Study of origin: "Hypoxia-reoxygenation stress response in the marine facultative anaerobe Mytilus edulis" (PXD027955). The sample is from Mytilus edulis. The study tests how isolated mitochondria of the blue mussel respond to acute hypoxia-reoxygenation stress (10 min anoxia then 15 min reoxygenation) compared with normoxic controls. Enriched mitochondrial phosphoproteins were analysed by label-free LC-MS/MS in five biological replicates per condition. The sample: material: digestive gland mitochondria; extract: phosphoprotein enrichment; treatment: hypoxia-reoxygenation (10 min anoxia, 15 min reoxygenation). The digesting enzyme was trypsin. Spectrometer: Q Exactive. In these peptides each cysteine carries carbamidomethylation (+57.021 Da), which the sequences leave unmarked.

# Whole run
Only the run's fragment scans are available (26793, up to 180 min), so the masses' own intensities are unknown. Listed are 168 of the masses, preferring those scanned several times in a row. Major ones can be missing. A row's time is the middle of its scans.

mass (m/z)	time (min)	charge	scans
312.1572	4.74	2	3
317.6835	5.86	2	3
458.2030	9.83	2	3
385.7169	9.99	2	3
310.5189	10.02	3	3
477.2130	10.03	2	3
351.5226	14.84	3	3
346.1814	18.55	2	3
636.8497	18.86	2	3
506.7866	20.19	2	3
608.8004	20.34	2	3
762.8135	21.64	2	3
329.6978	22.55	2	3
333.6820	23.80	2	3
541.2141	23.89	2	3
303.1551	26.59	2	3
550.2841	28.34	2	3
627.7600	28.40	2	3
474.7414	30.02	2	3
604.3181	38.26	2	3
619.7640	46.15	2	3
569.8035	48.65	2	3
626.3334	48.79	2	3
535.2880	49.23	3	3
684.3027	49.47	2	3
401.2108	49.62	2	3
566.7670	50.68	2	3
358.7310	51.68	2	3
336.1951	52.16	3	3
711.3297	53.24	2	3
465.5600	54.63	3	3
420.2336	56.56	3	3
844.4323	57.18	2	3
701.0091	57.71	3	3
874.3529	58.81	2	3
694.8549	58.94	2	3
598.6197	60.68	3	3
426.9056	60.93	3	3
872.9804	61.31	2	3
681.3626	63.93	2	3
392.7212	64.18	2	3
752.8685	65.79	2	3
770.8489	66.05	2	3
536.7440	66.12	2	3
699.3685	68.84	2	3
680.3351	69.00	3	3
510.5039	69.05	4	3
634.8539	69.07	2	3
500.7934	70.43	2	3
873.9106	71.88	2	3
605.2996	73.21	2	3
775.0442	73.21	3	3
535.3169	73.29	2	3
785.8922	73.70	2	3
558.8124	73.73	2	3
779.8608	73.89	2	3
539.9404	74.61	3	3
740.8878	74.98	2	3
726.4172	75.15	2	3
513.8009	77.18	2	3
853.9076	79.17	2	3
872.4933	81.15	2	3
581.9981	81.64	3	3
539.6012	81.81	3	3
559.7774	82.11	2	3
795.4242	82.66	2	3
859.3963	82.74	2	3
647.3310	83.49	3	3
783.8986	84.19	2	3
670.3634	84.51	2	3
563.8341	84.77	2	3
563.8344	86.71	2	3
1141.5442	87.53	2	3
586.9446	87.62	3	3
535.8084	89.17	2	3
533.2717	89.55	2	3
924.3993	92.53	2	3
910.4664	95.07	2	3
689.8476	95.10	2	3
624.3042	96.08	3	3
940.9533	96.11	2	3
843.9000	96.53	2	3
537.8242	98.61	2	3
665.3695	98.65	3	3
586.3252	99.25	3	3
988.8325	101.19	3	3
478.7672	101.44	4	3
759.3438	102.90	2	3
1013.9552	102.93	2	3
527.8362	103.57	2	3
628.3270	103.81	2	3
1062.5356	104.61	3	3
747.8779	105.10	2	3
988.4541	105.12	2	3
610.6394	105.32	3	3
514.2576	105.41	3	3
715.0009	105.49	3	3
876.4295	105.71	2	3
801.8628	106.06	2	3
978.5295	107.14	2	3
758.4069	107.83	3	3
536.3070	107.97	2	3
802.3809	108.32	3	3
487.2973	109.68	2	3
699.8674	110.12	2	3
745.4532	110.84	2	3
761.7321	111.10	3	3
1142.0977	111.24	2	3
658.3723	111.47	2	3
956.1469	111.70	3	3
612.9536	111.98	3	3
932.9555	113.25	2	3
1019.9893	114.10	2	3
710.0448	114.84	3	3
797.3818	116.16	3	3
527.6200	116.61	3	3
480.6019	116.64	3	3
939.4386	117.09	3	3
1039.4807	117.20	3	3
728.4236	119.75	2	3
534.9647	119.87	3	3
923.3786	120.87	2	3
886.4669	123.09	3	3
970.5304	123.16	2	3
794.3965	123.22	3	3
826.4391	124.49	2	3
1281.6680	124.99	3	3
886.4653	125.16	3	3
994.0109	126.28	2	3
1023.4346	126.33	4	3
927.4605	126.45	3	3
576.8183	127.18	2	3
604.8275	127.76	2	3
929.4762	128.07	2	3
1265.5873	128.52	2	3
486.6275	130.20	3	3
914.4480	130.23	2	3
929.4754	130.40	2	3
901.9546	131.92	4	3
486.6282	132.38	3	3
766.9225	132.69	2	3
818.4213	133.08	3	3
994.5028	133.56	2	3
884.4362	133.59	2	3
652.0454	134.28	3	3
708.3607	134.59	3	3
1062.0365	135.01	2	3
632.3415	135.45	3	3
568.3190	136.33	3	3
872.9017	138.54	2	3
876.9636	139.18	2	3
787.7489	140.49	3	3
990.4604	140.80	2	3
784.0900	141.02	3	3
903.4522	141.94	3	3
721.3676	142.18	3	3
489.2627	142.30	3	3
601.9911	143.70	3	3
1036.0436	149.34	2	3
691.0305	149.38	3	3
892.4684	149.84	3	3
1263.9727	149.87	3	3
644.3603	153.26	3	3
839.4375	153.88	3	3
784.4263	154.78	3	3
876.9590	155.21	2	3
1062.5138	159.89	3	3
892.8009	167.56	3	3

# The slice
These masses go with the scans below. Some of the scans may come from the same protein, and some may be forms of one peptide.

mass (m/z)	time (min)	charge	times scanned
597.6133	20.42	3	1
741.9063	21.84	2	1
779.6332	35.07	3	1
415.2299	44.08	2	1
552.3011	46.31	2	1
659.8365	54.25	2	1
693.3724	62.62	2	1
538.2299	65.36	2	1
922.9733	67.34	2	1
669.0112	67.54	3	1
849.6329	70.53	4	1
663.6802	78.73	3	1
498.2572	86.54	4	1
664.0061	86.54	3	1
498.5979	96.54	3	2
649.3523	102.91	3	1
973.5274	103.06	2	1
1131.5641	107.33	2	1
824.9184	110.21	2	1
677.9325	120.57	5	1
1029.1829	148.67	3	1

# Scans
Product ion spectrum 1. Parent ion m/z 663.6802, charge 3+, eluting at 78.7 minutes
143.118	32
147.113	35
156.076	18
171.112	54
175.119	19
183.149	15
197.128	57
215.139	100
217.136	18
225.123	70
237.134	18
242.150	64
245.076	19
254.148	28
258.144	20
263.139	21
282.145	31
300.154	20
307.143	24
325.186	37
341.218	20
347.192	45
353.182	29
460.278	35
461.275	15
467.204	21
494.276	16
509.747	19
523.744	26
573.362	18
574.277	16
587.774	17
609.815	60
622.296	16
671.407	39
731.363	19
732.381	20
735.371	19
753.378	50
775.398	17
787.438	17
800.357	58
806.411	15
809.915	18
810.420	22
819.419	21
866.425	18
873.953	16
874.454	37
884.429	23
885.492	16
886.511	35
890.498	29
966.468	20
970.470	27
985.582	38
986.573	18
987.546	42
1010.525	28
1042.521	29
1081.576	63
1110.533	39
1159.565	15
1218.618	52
ID: ELGALGMVHAENGHLIAEK
Est. probability: 99%
Other contenders: nothing close
Explained peaks: 147.113 y1, 215.139 a2, 225.123 b2-H2O, 242.150 internal LGA, 258.144 y2-H2O, 282.145 b3-H2O, 300.154 b3, 347.192 y3, 353.182 b4-H2O, 460.278 y4, 573.362 y5, 609.815 y11²⁺, 753.378 y14²⁺, 809.915 y15²⁺, 810.420 y15²⁺ iso1, 873.953 y17²⁺, 1010.525 y9, 1081.576 y10, 1218.618 y11

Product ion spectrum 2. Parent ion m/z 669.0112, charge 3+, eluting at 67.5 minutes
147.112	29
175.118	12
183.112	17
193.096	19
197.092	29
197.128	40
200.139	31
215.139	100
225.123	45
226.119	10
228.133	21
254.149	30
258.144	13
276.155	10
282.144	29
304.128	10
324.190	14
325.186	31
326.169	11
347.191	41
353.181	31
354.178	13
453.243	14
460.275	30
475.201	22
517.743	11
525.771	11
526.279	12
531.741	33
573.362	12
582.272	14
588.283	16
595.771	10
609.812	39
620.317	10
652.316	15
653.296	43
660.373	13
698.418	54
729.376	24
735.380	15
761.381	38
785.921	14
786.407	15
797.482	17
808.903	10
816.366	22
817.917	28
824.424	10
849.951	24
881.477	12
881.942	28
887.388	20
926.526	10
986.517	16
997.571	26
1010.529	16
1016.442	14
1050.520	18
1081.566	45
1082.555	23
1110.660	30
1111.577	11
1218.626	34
Relative to scan 1, this peptide measures about 15.99 Da heavier. Shared peaks include scan 1's y1, y3, y4, y5, y9, y10, y11 and y11²⁺. Moved by the same mass, divided by the ion's charge: scan 1's y14²⁺ to 761.381, y15²⁺ to 817.917, y17²⁺ to 881.942.
ID: ELGALGM[+15.9949]VHAENGHLIAEK
Est. probability: 99%
Other contenders: nothing close
Explained peaks: 147.112 y1, 215.139 a2, 225.123 b2-H2O, 258.144 y2-H2O, 276.155 y2, 282.144 b3-H2O, 347.191 y3, 353.181 b4-H2O, 460.275 y4, 573.362 y5, 609.812 y11²⁺, 729.376 y14-CH4SO²⁺, 761.381 y14²⁺, 785.921 y15-CH4SO²⁺, 808.903 y15-H2O²⁺, 817.917 y15²⁺, 849.951 y17-CH4SO²⁺, 881.477 y8, 881.942 y17²⁺, 1010.529 y9, 1081.566 y10, 1218.626 y11

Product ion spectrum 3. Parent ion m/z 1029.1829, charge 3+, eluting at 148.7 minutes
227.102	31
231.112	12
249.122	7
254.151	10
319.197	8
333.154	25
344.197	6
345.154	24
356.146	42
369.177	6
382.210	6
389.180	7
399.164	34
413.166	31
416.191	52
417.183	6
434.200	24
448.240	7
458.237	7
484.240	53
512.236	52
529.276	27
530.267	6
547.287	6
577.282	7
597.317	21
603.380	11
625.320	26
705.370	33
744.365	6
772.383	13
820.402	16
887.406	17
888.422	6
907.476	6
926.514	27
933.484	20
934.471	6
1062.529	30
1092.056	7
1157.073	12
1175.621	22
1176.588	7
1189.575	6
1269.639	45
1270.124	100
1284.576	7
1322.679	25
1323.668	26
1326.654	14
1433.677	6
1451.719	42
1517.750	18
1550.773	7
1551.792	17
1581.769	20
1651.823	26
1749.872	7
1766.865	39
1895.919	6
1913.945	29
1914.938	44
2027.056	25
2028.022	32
ID: ANFTLPEEGVLFDTVEFIELDKEEATK at M+1
Est. probability: 99%
Other contenders: nothing close
Explained peaks: 227.102 internal PE, 231.112 internal FT-H2O, 249.122 internal FT, 319.197 y3, 333.154 b3, 356.146 internal PEE, 413.166 internal PEEG, 416.191 b4-H2O, 417.183 b4-NH3, 434.200 b4, 448.240 y4, 458.237 y8-H2O²⁺, 512.236 internal PEEGV, 529.276 b5-H2O, 530.267 b5-NH3, 547.287 b5, 577.282 y5, 625.320 internal PEEGVL, 705.370 y6, 820.402 y7, 933.484 y8, 1062.529 y9, 1092.056 y19²⁺, 1175.621 y10, 1269.639 y22²⁺, 1322.679 y11, 1433.677 b13, 1451.719 y12, 1550.773 y13, 1651.823 y14, 1766.865 y15, 1895.919 y16-H2O, 1913.945 y16, 1914.938 y16 iso1

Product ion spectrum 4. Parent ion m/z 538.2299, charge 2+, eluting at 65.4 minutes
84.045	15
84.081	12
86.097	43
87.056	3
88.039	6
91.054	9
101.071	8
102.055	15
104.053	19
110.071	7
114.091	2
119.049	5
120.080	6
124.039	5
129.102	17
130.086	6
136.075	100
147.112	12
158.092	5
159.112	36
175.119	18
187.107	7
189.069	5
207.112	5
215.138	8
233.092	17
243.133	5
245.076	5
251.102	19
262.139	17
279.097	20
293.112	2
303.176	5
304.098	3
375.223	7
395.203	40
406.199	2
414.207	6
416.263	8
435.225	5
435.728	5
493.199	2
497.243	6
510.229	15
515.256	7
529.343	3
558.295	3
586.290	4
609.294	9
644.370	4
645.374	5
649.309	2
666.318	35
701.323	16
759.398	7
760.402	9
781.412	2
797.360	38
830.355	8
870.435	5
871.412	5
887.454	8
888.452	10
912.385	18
ID: YDMGVDGYR
Est. probability: 99%
Other contenders: nothing close
Explained peaks: 88.039 D immonium, 104.053 M immonium, 136.075 Y immonium, 158.092 y1-NH3, 175.119 y1, 189.069 internal MG, 251.102 a2, 279.097 b2, 304.098 internal DMG, 395.203 y3, 493.199 y4-NH3, 510.229 y4, 609.294 y5, 666.318 y6, 797.360 y7, 912.385 y8
Probable co-eluting peptide: RQETADELEYLDK, charge 3, m/z 537.26; its peaks: 147.112 y1, 262.139 y2, 375.223 y3, 414.207 b3, 515.256 b4, 586.290 b5, 701.323 b6

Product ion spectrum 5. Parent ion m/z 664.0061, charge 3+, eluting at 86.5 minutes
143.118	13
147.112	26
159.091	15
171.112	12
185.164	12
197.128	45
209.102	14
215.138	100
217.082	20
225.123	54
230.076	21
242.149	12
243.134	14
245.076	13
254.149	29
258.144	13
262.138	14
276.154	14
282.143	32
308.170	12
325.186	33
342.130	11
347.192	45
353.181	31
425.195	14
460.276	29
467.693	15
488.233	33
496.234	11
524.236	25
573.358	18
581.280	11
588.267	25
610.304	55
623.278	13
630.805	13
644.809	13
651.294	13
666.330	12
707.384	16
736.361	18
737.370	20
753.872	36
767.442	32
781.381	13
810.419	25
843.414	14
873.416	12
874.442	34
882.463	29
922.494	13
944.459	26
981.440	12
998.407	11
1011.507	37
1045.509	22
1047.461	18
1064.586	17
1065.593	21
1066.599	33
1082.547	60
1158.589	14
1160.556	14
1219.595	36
Against scan 1, the neutral mass is about 0.98 Da heavier. Shared peaks include that scan's y1, y3, y4 and y5. Shifted by that mass, divided by the ion's charge: scan 1's y9 to 1011.507, y10 to 1082.547, y11 to 1219.595, y11²⁺ to 610.304, y14²⁺ to 753.872.
ID: ELGALGMVHAEN[+0.9840]GHLIAEK
Est. probability: 99%
Other contenders: nothing close
Explained peaks: 143.118 internal LG-CO, 147.112 y1, 171.112 internal LG, 209.102 internal HA, 215.138 a2, 217.082 internal EN[+0.9840]-CO, 225.123 b2-H2O, 242.149 internal LGA, 243.134 b2, 245.076 internal EN[+0.9840], 258.144 y2-H2O, 276.154 y2, 282.143 b3-H2O, 308.170 internal VHA, 347.192 y3, 353.181 b4-H2O, 425.195 internal GMVH, 460.276 y4, 573.358 y5, 610.304 y11²⁺, 753.872 y14²⁺, 767.442 y7, 810.419 y15²⁺, 874.442 y17²⁺, 882.463 y8, 1011.507 y9, 1082.547 y10, 1219.595 y11

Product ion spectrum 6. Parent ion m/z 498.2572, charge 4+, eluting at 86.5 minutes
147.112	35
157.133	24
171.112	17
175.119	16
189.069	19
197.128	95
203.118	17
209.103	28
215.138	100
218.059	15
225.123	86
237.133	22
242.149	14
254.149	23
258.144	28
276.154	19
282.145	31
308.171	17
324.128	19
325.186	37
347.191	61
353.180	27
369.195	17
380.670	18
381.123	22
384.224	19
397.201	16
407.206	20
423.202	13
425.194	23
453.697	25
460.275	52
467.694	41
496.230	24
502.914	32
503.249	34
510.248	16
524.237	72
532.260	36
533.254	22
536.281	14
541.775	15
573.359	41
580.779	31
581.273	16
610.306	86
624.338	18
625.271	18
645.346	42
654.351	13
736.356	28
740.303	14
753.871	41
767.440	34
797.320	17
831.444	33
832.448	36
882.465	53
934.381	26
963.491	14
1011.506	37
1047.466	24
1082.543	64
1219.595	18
The same neutral mass as scan 5, in a different charge state and at about the same time. Recurring here: that scan's y5, y7, y8, y9, y10, y11, y11²⁺ and y14²⁺.
ID: ELGALGMVHAEN[+0.9840]GHLIAEK
Est. probability: 99%
Other contenders: nothing close
Explained peaks: 147.112 y1, 171.112 internal LG, 189.069 internal GM, 209.103 internal HA, 215.138 a2, 225.123 b2-H2O, 237.133 internal VH, 242.149 internal LGA, 258.144 y2-H2O, 276.154 y2, 282.145 b3-H2O, 308.171 internal VHA, 347.191 y3, 353.180 b4-H2O, 384.224 y7²⁺, 407.206 y11³⁺, 425.194 internal GMVH, 460.275 y4, 502.914 y14³⁺, 503.249 y14³⁺ iso1, 541.775 y10²⁺, 573.359 y5, 610.306 y11²⁺, 753.871 y14²⁺, 767.440 y7, 882.465 y8, 1011.506 y9, 1082.543 y10, 1219.595 y11

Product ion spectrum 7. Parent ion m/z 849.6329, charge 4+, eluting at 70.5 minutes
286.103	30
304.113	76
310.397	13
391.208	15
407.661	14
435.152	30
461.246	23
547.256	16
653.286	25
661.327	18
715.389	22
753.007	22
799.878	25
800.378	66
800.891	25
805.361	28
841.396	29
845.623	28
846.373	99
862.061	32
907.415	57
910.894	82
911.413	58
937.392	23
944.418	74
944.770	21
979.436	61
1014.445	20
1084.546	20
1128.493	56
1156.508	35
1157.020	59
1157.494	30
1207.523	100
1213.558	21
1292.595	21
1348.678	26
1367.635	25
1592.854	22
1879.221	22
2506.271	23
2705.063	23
ID: SSEMIQHGITGPEAHEMCRPEEVEAEATNR
Est. probability: 90%
Other contenders: nothing close
Explained peaks: 286.103 b3-H2O, 304.113 b3, 435.152 b4, 461.246 y4, 653.286 y16³⁺, 661.327 y6, 846.373 y14²⁺, 907.415 y24³⁺, 910.894 y15²⁺, 979.436 y16²⁺, 1156.508 y20²⁺, 1367.635 b13

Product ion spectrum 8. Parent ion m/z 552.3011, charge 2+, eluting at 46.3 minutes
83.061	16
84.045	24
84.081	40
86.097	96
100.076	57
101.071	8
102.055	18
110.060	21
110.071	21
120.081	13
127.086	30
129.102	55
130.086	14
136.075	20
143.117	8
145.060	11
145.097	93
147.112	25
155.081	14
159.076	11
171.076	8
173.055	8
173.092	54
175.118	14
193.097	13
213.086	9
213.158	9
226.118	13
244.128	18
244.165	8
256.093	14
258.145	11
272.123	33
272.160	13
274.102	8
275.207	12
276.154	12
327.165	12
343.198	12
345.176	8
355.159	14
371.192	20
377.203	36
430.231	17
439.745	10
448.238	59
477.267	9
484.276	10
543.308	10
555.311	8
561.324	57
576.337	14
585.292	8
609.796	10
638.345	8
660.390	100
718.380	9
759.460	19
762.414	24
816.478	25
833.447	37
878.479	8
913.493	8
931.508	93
ID: ATN[+0.9840]GVVLATEK
Est. probability: 99%
Other contenders: nothing close
Explained peaks: 84.045 E-H2O immonium, 84.081 K-NH3 immonium, 86.097 L/I immonium, 102.055 E immonium, 129.102 y1-H2O, 130.086 y1-NH3, 145.060 internal N[+0.9840]G-CO, 145.097 a2, 147.112 y1, 155.081 b2-H2O, 173.055 internal N[+0.9840]G, 173.092 b2, 213.158 internal VL, 256.093 internal TN[+0.9840]G-H2O, 258.145 y2-H2O, 272.123 internal N[+0.9840]GV, 272.160 y5-H2O²⁺, 274.102 internal TN[+0.9840]G, 276.154 y2, 371.192 internal N[+0.9840]GVV, 377.203 y3, 430.231 y4-H2O, 448.238 y4, 543.308 y5-H2O, 561.324 y5, 638.345 b7-H2O, 660.390 y6, 759.460 y7, 816.478 y8, 913.493 y9-H2O, 931.508 y9

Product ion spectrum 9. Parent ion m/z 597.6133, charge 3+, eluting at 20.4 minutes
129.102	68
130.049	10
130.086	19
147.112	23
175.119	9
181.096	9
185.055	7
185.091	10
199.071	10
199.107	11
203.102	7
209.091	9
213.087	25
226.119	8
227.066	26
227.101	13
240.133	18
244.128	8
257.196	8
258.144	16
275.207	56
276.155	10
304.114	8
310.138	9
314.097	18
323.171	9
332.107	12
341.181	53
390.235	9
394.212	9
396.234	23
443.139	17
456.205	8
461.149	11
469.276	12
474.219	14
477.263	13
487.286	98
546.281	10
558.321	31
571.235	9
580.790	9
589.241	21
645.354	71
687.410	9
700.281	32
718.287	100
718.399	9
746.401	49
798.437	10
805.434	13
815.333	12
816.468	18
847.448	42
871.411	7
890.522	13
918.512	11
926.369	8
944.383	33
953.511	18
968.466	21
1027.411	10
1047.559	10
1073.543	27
ID: [+42.0106]-SDSEKEPETTSAPDKK
Est. probability: 99%
Other contenders: nothing close
Explained peaks: 129.102 y1-H2O, 130.049 b1, 130.086 y1-NH3, 147.112 y1, 185.091 internal PD-CO, 199.107 internal EP-CO, 203.102 internal TT, 209.091 internal EP-H2O, 213.087 internal PD, 227.066 b2-H2O, 227.101 internal EP, 240.133 internal EK-H2O, 244.128 internal DK, 257.196 y2-H2O, 258.144 internal EK, 275.207 y2, 304.114 a3, 314.097 b3-H2O, 332.107 b3, 341.181 internal PDK, 390.235 y3, 443.139 b4-H2O, 461.149 b4, 469.276 y4-H2O, 474.219 internal SEKE, 487.286 y4, 558.321 y5, 571.235 b5-H2O, 589.241 b5, 645.354 y6, 700.281 b6-H2O, 718.287 b6, 746.401 y7, 815.333 b7, 847.448 y8, 926.369 b8-H2O, 944.383 b8, 1027.411 b9-H2O, 1073.543 y10

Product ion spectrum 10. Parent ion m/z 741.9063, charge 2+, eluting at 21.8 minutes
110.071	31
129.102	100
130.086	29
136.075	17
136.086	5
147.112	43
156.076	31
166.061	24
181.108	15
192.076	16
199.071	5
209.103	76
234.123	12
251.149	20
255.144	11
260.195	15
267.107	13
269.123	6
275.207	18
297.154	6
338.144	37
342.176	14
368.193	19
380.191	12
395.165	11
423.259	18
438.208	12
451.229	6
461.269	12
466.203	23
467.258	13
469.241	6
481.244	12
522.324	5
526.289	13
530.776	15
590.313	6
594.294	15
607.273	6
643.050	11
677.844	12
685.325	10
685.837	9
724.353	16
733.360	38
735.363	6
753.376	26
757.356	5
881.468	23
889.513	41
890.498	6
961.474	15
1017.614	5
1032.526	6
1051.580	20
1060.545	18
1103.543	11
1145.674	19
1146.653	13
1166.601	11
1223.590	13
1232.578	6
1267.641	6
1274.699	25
ID: AHEGAKPAQAVYLK
Est. probability: 99%
Other contenders: nothing close
Explained peaks: 110.071 H immonium, 129.102 y1-H2O, 130.086 y1-NH3, 136.075 Y immonium, 147.112 y1, 181.108 a2, 209.103 b2, 260.195 y2, 267.107 internal HE, 297.154 internal PAQ, 338.144 b3, 368.193 internal PAQA, 395.165 b4, 423.259 y3, 438.208 a5, 466.203 b5, 467.258 internal PAQAV, 481.244 b10²⁺, 522.324 y4, 530.776 b11²⁺, 594.294 b6, 889.513 y8, 961.474 b10, 1017.614 y9, 1060.545 b11, 1145.674 y11, 1223.590 b12, 1274.699 y12

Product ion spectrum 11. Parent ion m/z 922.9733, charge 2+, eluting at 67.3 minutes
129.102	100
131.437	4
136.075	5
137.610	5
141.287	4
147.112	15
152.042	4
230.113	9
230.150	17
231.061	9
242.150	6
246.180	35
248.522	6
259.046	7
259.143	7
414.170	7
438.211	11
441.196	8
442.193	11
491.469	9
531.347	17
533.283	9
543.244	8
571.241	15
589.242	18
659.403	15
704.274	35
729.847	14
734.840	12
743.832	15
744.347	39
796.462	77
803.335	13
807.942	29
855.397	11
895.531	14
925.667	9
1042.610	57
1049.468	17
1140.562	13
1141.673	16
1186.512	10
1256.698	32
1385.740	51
ID: DDTKEDVFVHQTAIVK
Est. probability: 99%
Other contenders: nothing close
Explained peaks: 129.102 y1-H2O, 147.112 y1, 230.113 internal QT, 230.150 internal TK, 231.061 b2, 246.180 y2, 438.211 internal HQTA, 442.193 b4-H2O, 531.347 y5, 571.241 b5-H2O, 589.242 b5, 659.403 y6, 704.274 b6, 734.840 b13-H2O²⁺, 743.832 b13²⁺, 796.462 y7, 803.335 b7, 807.942 y14²⁺, 895.531 y8, 1042.610 y9, 1049.468 b9, 1141.673 y10, 1256.698 y11, 1385.740 y12

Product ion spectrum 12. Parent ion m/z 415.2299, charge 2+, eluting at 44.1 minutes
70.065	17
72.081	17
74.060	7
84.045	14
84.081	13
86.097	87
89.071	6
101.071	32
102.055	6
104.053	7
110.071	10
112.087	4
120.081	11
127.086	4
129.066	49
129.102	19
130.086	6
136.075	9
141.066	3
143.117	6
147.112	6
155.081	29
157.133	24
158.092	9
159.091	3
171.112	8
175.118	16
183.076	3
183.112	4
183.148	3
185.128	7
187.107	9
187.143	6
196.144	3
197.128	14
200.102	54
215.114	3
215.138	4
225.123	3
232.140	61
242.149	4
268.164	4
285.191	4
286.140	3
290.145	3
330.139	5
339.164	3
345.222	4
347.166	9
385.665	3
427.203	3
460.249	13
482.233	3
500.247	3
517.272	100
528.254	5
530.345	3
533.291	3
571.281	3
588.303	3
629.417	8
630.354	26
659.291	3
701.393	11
ID: GAALGLDGR
Est. probability: 99%
Other contenders: nothing close
Explained peaks: 86.097 L/I immonium, 101.071 a2, 112.087 R-NH3 immonium, 129.066 b2, 143.117 internal LG-CO, 157.133 internal AL-CO, 158.092 y1-NH3, 171.112 internal LG, 175.118 y1, 185.128 internal AL, 200.102 b3, 215.114 y2-NH3, 232.140 y2, 242.149 internal ALG, 286.140 internal GLD, 330.139 y3-NH3, 347.166 y3, 460.249 y4, 500.247 y5-NH3, 517.272 y5, 630.354 y6, 701.393 y7

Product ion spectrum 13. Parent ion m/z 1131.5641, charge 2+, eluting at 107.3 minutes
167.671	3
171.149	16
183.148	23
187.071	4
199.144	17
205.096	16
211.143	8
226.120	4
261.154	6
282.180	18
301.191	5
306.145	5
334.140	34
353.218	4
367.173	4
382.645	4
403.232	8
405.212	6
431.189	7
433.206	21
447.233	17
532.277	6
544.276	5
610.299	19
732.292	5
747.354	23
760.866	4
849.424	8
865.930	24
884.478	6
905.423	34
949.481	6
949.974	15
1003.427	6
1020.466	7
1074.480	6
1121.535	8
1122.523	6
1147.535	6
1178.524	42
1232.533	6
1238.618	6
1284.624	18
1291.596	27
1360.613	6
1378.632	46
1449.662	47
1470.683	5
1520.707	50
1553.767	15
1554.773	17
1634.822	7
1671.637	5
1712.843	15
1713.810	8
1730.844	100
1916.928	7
ID: VVFGEPIAASLGTDGTHYWNK
Est. probability: 99%
Other contenders: nothing close
Explained peaks: 171.149 a2, 183.148 internal PI-CO, 187.071 internal GE, 199.144 b2, 205.096 internal FG, 211.143 internal PI, 261.154 y2, 282.180 internal PIA, 334.140 internal FGE, 353.218 internal PIAA, 403.232 b4, 431.189 internal FGEP, 433.206 internal VFGE, 447.233 y3, 532.277 b5, 610.299 y4, 747.354 y5, 760.866 y14²⁺, 865.930 y16²⁺, 884.478 b9, 905.423 y7, 949.974 y18-H2O²⁺, 1003.427 y8-NH3, 1020.466 y8, 1178.524 y10, 1291.596 y11, 1360.613 y12-H2O, 1378.632 y12, 1449.662 y13, 1520.707 y14, 1634.822 b17-H2O, 1712.843 y16-H2O, 1713.810 y16-NH3, 1730.844 y16, 1916.928 y18

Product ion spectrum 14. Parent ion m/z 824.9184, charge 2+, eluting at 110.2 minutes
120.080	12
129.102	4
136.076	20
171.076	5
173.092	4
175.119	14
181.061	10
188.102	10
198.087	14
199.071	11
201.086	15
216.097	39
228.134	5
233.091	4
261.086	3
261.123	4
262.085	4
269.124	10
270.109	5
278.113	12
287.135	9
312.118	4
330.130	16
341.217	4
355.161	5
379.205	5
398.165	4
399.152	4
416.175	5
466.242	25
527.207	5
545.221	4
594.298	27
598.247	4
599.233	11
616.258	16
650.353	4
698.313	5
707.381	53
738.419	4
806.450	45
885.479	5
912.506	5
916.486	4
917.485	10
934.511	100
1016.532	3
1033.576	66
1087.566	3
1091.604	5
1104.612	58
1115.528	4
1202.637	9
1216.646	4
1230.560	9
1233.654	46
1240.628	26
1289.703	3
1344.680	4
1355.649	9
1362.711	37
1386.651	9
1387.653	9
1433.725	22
ID: NTAEEAVQVIQSGFR
Est. probability: 99%
Other contenders: nothing close
Explained peaks: 120.080 F immonium, 173.092 internal TA, 175.119 y1, 188.102 a2, 198.087 b2-H2O, 199.071 b2-NH3, 201.086 internal AE, 216.097 b2, 228.134 internal VQ, 269.124 b3-H2O, 270.109 b3-NH3, 287.135 b3, 312.118 internal AEE-H2O, 330.130 internal AEE, 341.217 internal QVI, 379.205 y3, 398.165 b4-H2O, 399.152 b4-NH3, 416.175 b4, 466.242 y4, 527.207 b5-H2O, 545.221 b5, 594.298 y5, 598.247 b6-H2O, 599.233 b6-NH3, 616.258 b6, 707.381 y6, 806.450 y7, 917.485 y8-NH3, 934.511 y8, 1033.576 y9, 1104.612 y10, 1233.654 y11, 1344.680 y12-H2O, 1433.725 y13

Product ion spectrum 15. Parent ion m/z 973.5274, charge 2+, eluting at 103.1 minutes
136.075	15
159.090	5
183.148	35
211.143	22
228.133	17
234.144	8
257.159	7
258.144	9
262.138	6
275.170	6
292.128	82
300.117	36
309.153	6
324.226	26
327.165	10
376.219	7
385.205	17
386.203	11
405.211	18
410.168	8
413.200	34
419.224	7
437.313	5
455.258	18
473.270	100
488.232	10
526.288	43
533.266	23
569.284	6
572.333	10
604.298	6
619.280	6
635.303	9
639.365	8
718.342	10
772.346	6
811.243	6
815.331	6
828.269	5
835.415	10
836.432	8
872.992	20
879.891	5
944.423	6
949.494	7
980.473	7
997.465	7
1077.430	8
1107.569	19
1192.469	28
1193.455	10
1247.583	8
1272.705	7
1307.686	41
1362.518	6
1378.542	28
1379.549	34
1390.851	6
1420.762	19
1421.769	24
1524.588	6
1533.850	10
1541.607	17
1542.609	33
ID: SDPILISLKDEYVPTQK
Est. probability: 99%
Other contenders: nothing close
Explained peaks: 136.075 Y immonium, 257.159 y2-H2O, 258.144 y2-NH3, 275.170 y2, 300.117 b3, 309.153 internal PTQ-H2O, 324.226 internal PIL, 327.165 internal PTQ, 376.219 y3, 385.205 a4, 413.200 b4, 437.313 internal PILI, 455.258 y4-H2O, 473.270 y4, 526.288 b5, 572.333 y5, 639.365 b6, 836.432 b15²⁺, 1107.569 y9, 1307.686 y11, 1420.762 y12, 1421.769 y12 iso1, 1533.850 y13

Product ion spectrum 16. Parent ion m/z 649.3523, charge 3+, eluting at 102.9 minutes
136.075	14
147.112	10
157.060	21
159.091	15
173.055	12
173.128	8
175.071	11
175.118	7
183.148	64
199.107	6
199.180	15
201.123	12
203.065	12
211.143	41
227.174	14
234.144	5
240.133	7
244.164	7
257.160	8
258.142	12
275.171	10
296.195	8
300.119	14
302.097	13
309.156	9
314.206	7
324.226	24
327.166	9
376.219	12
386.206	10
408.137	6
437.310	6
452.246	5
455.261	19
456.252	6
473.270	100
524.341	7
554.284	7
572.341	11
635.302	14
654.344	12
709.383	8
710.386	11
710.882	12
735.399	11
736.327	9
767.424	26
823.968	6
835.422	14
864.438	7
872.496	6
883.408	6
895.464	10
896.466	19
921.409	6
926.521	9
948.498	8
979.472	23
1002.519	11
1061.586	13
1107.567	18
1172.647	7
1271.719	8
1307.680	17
The same neutral mass as scan 15, in a different charge state and at about the same time. Recurring here: scan 15's b3, y2, y3, y4, y5, y9 and y11.
ID: SDPILISLKDEYVPTQK
Est. probability: 99%
Other contenders: nothing close
Explained peaks: 136.075 Y immonium, 147.112 y1, 173.128 internal IS-CO, 175.071 a2, 183.148 internal PI-CO, 199.107 internal PT, 199.180 internal IL-CO, 201.123 internal IS, 203.065 b2, 211.143 internal PI, 227.174 internal IL, 257.160 y2-H2O, 258.142 y2-NH3, 275.171 y2, 296.195 internal LIS-H2O, 300.119 b3, 309.156 internal PTQ-H2O, 314.206 internal LIS, 324.226 internal PIL, 327.166 internal PTQ, 376.219 y3, 408.137 internal DEY, 437.310 internal PILI, 455.261 y4-H2O, 473.270 y4, 524.341 internal PILIS, 554.284 y9²⁺, 572.341 y5, 654.344 y11²⁺, 710.882 y12²⁺, 735.399 y6, 767.424 y13²⁺, 823.968 y14²⁺, 864.438 y7, 872.496 y15²⁺, 979.472 y8, 1107.567 y9, 1307.680 y11

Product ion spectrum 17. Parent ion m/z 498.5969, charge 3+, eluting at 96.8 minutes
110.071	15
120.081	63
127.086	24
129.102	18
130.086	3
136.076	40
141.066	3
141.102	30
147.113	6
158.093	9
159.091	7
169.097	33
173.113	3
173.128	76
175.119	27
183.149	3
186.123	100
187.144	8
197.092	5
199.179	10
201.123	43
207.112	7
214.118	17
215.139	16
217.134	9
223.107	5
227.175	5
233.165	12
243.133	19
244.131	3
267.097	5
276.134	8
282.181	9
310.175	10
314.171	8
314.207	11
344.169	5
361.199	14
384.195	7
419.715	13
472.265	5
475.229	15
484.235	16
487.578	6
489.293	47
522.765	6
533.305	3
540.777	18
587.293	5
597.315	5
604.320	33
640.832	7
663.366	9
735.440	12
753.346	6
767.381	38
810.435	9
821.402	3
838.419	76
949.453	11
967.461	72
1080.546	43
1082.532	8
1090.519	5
ID: NVSLLEAYDKWR
Est. probability: 99%
Other contenders: nothing close
Explained peaks: 136.076 Y immonium, 158.093 y1-NH3, 159.091 W immonium, 173.128 internal SL-CO, 175.119 y1, 186.123 a2, 197.092 b2-NH3, 199.179 internal LL-CO, 201.123 internal SL, 214.118 b2, 215.139 internal LE-CO, 227.175 internal LL, 243.133 internal LE, 244.131 internal DK, 314.171 internal LEA, 314.207 internal SLL, 344.169 y2-NH3, 361.199 y2, 384.195 y5²⁺, 419.715 y6²⁺, 472.265 y3-NH3, 475.229 y7-H2O²⁺, 484.235 y7²⁺, 489.293 y3, 540.777 y8²⁺, 587.293 y4-NH3, 597.315 y9²⁺, 604.320 y4, 640.832 y10²⁺, 767.381 y5, 838.419 y6, 949.453 y7-H2O, 967.461 y7, 1080.546 y8

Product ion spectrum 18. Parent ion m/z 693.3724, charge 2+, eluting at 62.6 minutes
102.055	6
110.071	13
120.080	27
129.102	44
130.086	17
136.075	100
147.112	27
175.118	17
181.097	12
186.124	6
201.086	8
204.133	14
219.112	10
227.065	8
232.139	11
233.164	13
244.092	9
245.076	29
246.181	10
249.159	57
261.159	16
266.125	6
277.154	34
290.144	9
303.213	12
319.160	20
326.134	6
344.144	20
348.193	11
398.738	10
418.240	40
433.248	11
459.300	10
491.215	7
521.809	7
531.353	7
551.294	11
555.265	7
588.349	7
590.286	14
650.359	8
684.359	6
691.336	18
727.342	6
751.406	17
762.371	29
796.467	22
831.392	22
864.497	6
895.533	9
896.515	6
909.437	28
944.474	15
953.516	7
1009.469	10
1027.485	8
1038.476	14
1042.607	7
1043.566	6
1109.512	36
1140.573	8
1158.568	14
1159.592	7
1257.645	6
Relative to scan 11, this peptide measures about 459.20 Da lighter. Recurring here: that scan's y1, y2, y5, y7, y8 and y9. Shifted by that mass: that scan's b6 to 245.076 (b2 here).
ID: EDVFVHQTAIVK
Est. probability: 99%
Other contenders: nothing close
Explained peaks: 102.055 a1, 110.071 H immonium, 120.080 F immonium, 129.102 y1-H2O, 130.086 y1-NH3, 147.112 y1, 227.065 b2-H2O, 245.076 b2, 246.181 y2, 326.134 b3-H2O, 344.144 b3, 398.738 y7²⁺, 491.215 b4, 521.809 y9²⁺, 531.353 y5, 590.286 b5, 684.359 precursor-H2O²⁺, 727.342 b6, 796.467 y7, 895.533 y8, 1009.469 b9-H2O, 1027.485 b9, 1042.607 y9, 1140.573 b10

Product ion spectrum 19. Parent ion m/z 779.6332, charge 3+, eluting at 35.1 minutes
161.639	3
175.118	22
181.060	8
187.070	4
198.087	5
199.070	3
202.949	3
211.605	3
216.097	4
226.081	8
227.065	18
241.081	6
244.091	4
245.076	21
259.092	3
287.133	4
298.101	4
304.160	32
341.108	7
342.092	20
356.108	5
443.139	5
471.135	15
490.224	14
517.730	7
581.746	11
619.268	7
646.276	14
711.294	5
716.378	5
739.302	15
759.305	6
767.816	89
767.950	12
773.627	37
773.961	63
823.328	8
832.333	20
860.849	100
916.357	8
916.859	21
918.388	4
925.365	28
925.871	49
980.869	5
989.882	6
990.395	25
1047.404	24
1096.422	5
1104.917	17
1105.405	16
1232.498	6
ID: QDDEEGEGGEEEEEREGEER
Est. probability: 99%
Other contenders: nothing close
Explained peaks: 175.118 y1, 187.070 internal EG, 216.097 a2, 226.081 b2-H2O, 227.065 b2-NH3, 241.081 internal EE-H2O, 244.091 b2, 245.076 internal DE, 259.092 internal EE, 287.133 y2-NH3, 304.160 y2, 341.108 b3-H2O, 342.092 b3-NH3, 471.135 b4-NH3, 490.224 y4, 581.746 y9²⁺, 619.268 y5, 646.276 y10²⁺, 739.302 y12²⁺, 759.305 y13-NH3²⁺, 767.816 y13²⁺, 773.627 precursor-H2O³⁺, 773.961 precursor-NH3³⁺, 823.328 y14-H2O²⁺, 832.333 y14²⁺, 860.849 y15²⁺, 916.357 y16-H2O²⁺, 916.859 y16-NH3²⁺, 925.365 y16²⁺, 925.871 y16²⁺ iso1, 980.869 y17-H2O²⁺, 989.882 y17²⁺, 1047.404 y18²⁺, 1096.422 y19-NH3²⁺, 1104.917 y19²⁺

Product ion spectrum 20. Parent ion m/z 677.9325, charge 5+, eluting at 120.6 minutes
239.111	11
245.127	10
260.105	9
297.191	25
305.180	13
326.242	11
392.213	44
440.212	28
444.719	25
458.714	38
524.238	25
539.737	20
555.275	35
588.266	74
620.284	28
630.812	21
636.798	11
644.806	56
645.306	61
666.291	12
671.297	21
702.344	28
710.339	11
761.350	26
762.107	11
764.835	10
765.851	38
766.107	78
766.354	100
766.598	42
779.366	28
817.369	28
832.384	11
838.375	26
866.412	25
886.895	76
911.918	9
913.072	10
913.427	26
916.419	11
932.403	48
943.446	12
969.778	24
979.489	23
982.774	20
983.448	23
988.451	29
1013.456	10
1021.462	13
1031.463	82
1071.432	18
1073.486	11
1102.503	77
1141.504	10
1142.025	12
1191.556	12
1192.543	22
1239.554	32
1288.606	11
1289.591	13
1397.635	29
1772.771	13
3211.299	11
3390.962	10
ID: LVIPGGIDTHTHMQLPFMGTHAVDDFYSGTK
Est. probability: 99%
Other contenders: nothing close
Explained peaks: 305.180 y3, 326.242 b3, 392.213 y4, 440.212 internal PGGID, 555.275 y5, 620.284 y11²⁺, 671.297 internal PFMGTH, 702.344 y6, 761.350 y20³⁺, 764.835 y14²⁺, 817.369 y7, 838.375 y15²⁺, 886.895 y16²⁺, 932.403 y8, 943.446 y17²⁺, 988.451 y27³⁺, 1013.456 y9-H2O, 1031.463 y9, 1102.503 y10, 1141.504 y20²⁺, 1239.554 y11, 1397.635 y13, 1772.771 y16

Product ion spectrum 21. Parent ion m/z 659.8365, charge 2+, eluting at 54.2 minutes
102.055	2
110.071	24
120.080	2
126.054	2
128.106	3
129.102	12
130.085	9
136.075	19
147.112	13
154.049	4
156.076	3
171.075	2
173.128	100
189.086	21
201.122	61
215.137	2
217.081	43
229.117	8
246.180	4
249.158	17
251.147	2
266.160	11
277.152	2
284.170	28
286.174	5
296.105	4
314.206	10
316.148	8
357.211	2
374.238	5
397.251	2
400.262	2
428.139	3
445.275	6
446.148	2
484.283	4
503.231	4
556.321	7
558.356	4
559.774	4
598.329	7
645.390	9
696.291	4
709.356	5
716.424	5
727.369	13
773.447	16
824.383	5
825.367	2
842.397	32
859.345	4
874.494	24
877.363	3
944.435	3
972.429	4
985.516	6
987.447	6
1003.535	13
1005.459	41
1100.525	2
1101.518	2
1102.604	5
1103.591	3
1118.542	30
ID: SILYDENSIHK
Est. probability: 99%
Other contenders: nothing close
Explained peaks: 102.055 E immonium, 110.071 H immonium, 129.102 y1-H2O, 130.085 y1-NH3, 136.075 Y immonium, 147.112 y1, 173.128 a2, 201.122 b2, 249.158 internal LY-CO, 251.147 internal IH, 266.160 y2-H2O, 277.152 internal LY, 284.170 y2, 314.206 b3, 397.251 y3, 446.148 internal DENS, 484.283 y4, 503.231 y8²⁺, 559.774 y9²⁺, 598.329 y5, 709.356 y6-H2O, 727.369 y6, 824.383 y7-H2O, 825.367 y7-NH3, 842.397 y7, 987.447 y8-H2O, 1005.459 y8, 1100.525 y9-H2O, 1101.518 y9-NH3, 1118.542 y9
Probable co-eluting peptide: SEVETGASLAQVK, charge 2, m/z 659.84; its peaks: 217.081 b2, 246.180 y2, 316.148 b3, 374.238 y3, 445.275 y4, 558.356 y5, 645.390 y6, 716.424 y7, 773.447 y8, 874.494 y9, 1003.535 y10, 1102.604 y11

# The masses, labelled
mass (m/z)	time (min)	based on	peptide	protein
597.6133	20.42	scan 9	[+42.0106]-SDSEKEPETTSAPDKK	YBX1 (A0A8S3TBN4)
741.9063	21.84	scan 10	AHEGAKPAQAVYLK	Coronin (A0A8S3R524)
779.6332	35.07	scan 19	QDDEEGEGGEEEEEREGEER	YBX1 (A0A8S3TBN4)
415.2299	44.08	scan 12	GAALGLDGR	4-hydroxybutyrate coenzyme A transferase (A0A8S3UIK1)
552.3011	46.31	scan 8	ATN[+0.9840]GVVLATEK	Proteasome subunit alpha type (A0A8S3UYV2)
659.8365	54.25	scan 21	SILYDENSIHK	Proteasome subunit alpha type (A0A8S3UYV2)
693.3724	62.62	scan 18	EDVFVHQTAIVK	YBX1 (A0A8S3TBN4)
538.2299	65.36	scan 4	YDMGVDGYR	YBX1 (A0A8S3TBN4)
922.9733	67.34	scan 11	DDTKEDVFVHQTAIVK	YBX1 (A0A8S3TBN4)
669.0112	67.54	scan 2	ELGALGM[+15.9949]VHAENGHLIAEK	dihydropyrimidinase (A0A8S3UCQ4)
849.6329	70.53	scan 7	SSEMIQHGITGPEAHEMCRPEEVEAEATNR	dihydropyrimidinase (A0A8S3UCQ4)
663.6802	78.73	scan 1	ELGALGMVHAENGHLIAEK	dihydropyrimidinase (A0A8S3UCQ4)
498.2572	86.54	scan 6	ELGALGMVHAEN[+0.9840]GHLIAEK	dihydropyrimidinase (A0A8S3UCQ4)
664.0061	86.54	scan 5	ELGALGMVHAEN[+0.9840]GHLIAEK	dihydropyrimidinase (A0A8S3UCQ4)
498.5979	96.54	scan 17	NVSLLEAYDKWR	dihydropyrimidinase (A0A8S3UCQ4)
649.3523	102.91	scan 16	SDPILISLKDEYVPTQK	Coronin (A0A8S3R524)
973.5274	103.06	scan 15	SDPILISLKDEYVPTQK	Coronin (A0A8S3R524)
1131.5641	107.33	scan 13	VVFGEPIAASLGTDGTHYWNK	dihydropyrimidinase (A0A8S3UCQ4)
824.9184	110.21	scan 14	NTAEEAVQVIQSGFR	4-hydroxybutyrate coenzyme A transferase (A0A8S3UIK1)
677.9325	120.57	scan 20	LVIPGGIDTHTHMQLPFMGTHAVDDFYSGTK	dihydropyrimidinase (A0A8S3UCQ4)
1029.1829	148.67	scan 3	ANFTLPEEGVLFDTVEFIELDKEEATK at M+1	HNRNPUL1 (A0A8S3V861)

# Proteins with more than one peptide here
- Scans 1, 2, 5, 6, 7, 13, 17 and 20: 5 peptides of dihydropyrimidinase (MEDL_51072, A0A8S3UCQ4). These scans cover residues 67-97, 116-127, 193-241 and 276-296 of its 587 residues.
- Scans 4, 9, 11, 18 and 19: 5 peptides of YBX1 (MEDL_41175, A0A8S3TBN4). These scans cover residues 2-17, 42-57, 132-151 and 189-197 of its 284 residues.
- Scans 8 and 21: 2 peptides of Proteasome subunit alpha type (MEDL_62465, A0A8S3UYV2). These scans cover residues 39-49 and 53-63 of its 231 residues.
- Scans 10, 15 and 16: 2 peptides of Coronin (MEDL_16865, A0A8S3R524). These scans cover residues 186-199 and 348-364 of its 540 residues.
- Scans 12 and 14: 2 peptides of 4-hydroxybutyrate coenzyme A transferase (MEDL_55371, A0A8S3UIK1). These scans cover residues 34-48 and 368-376 of its 461 residues.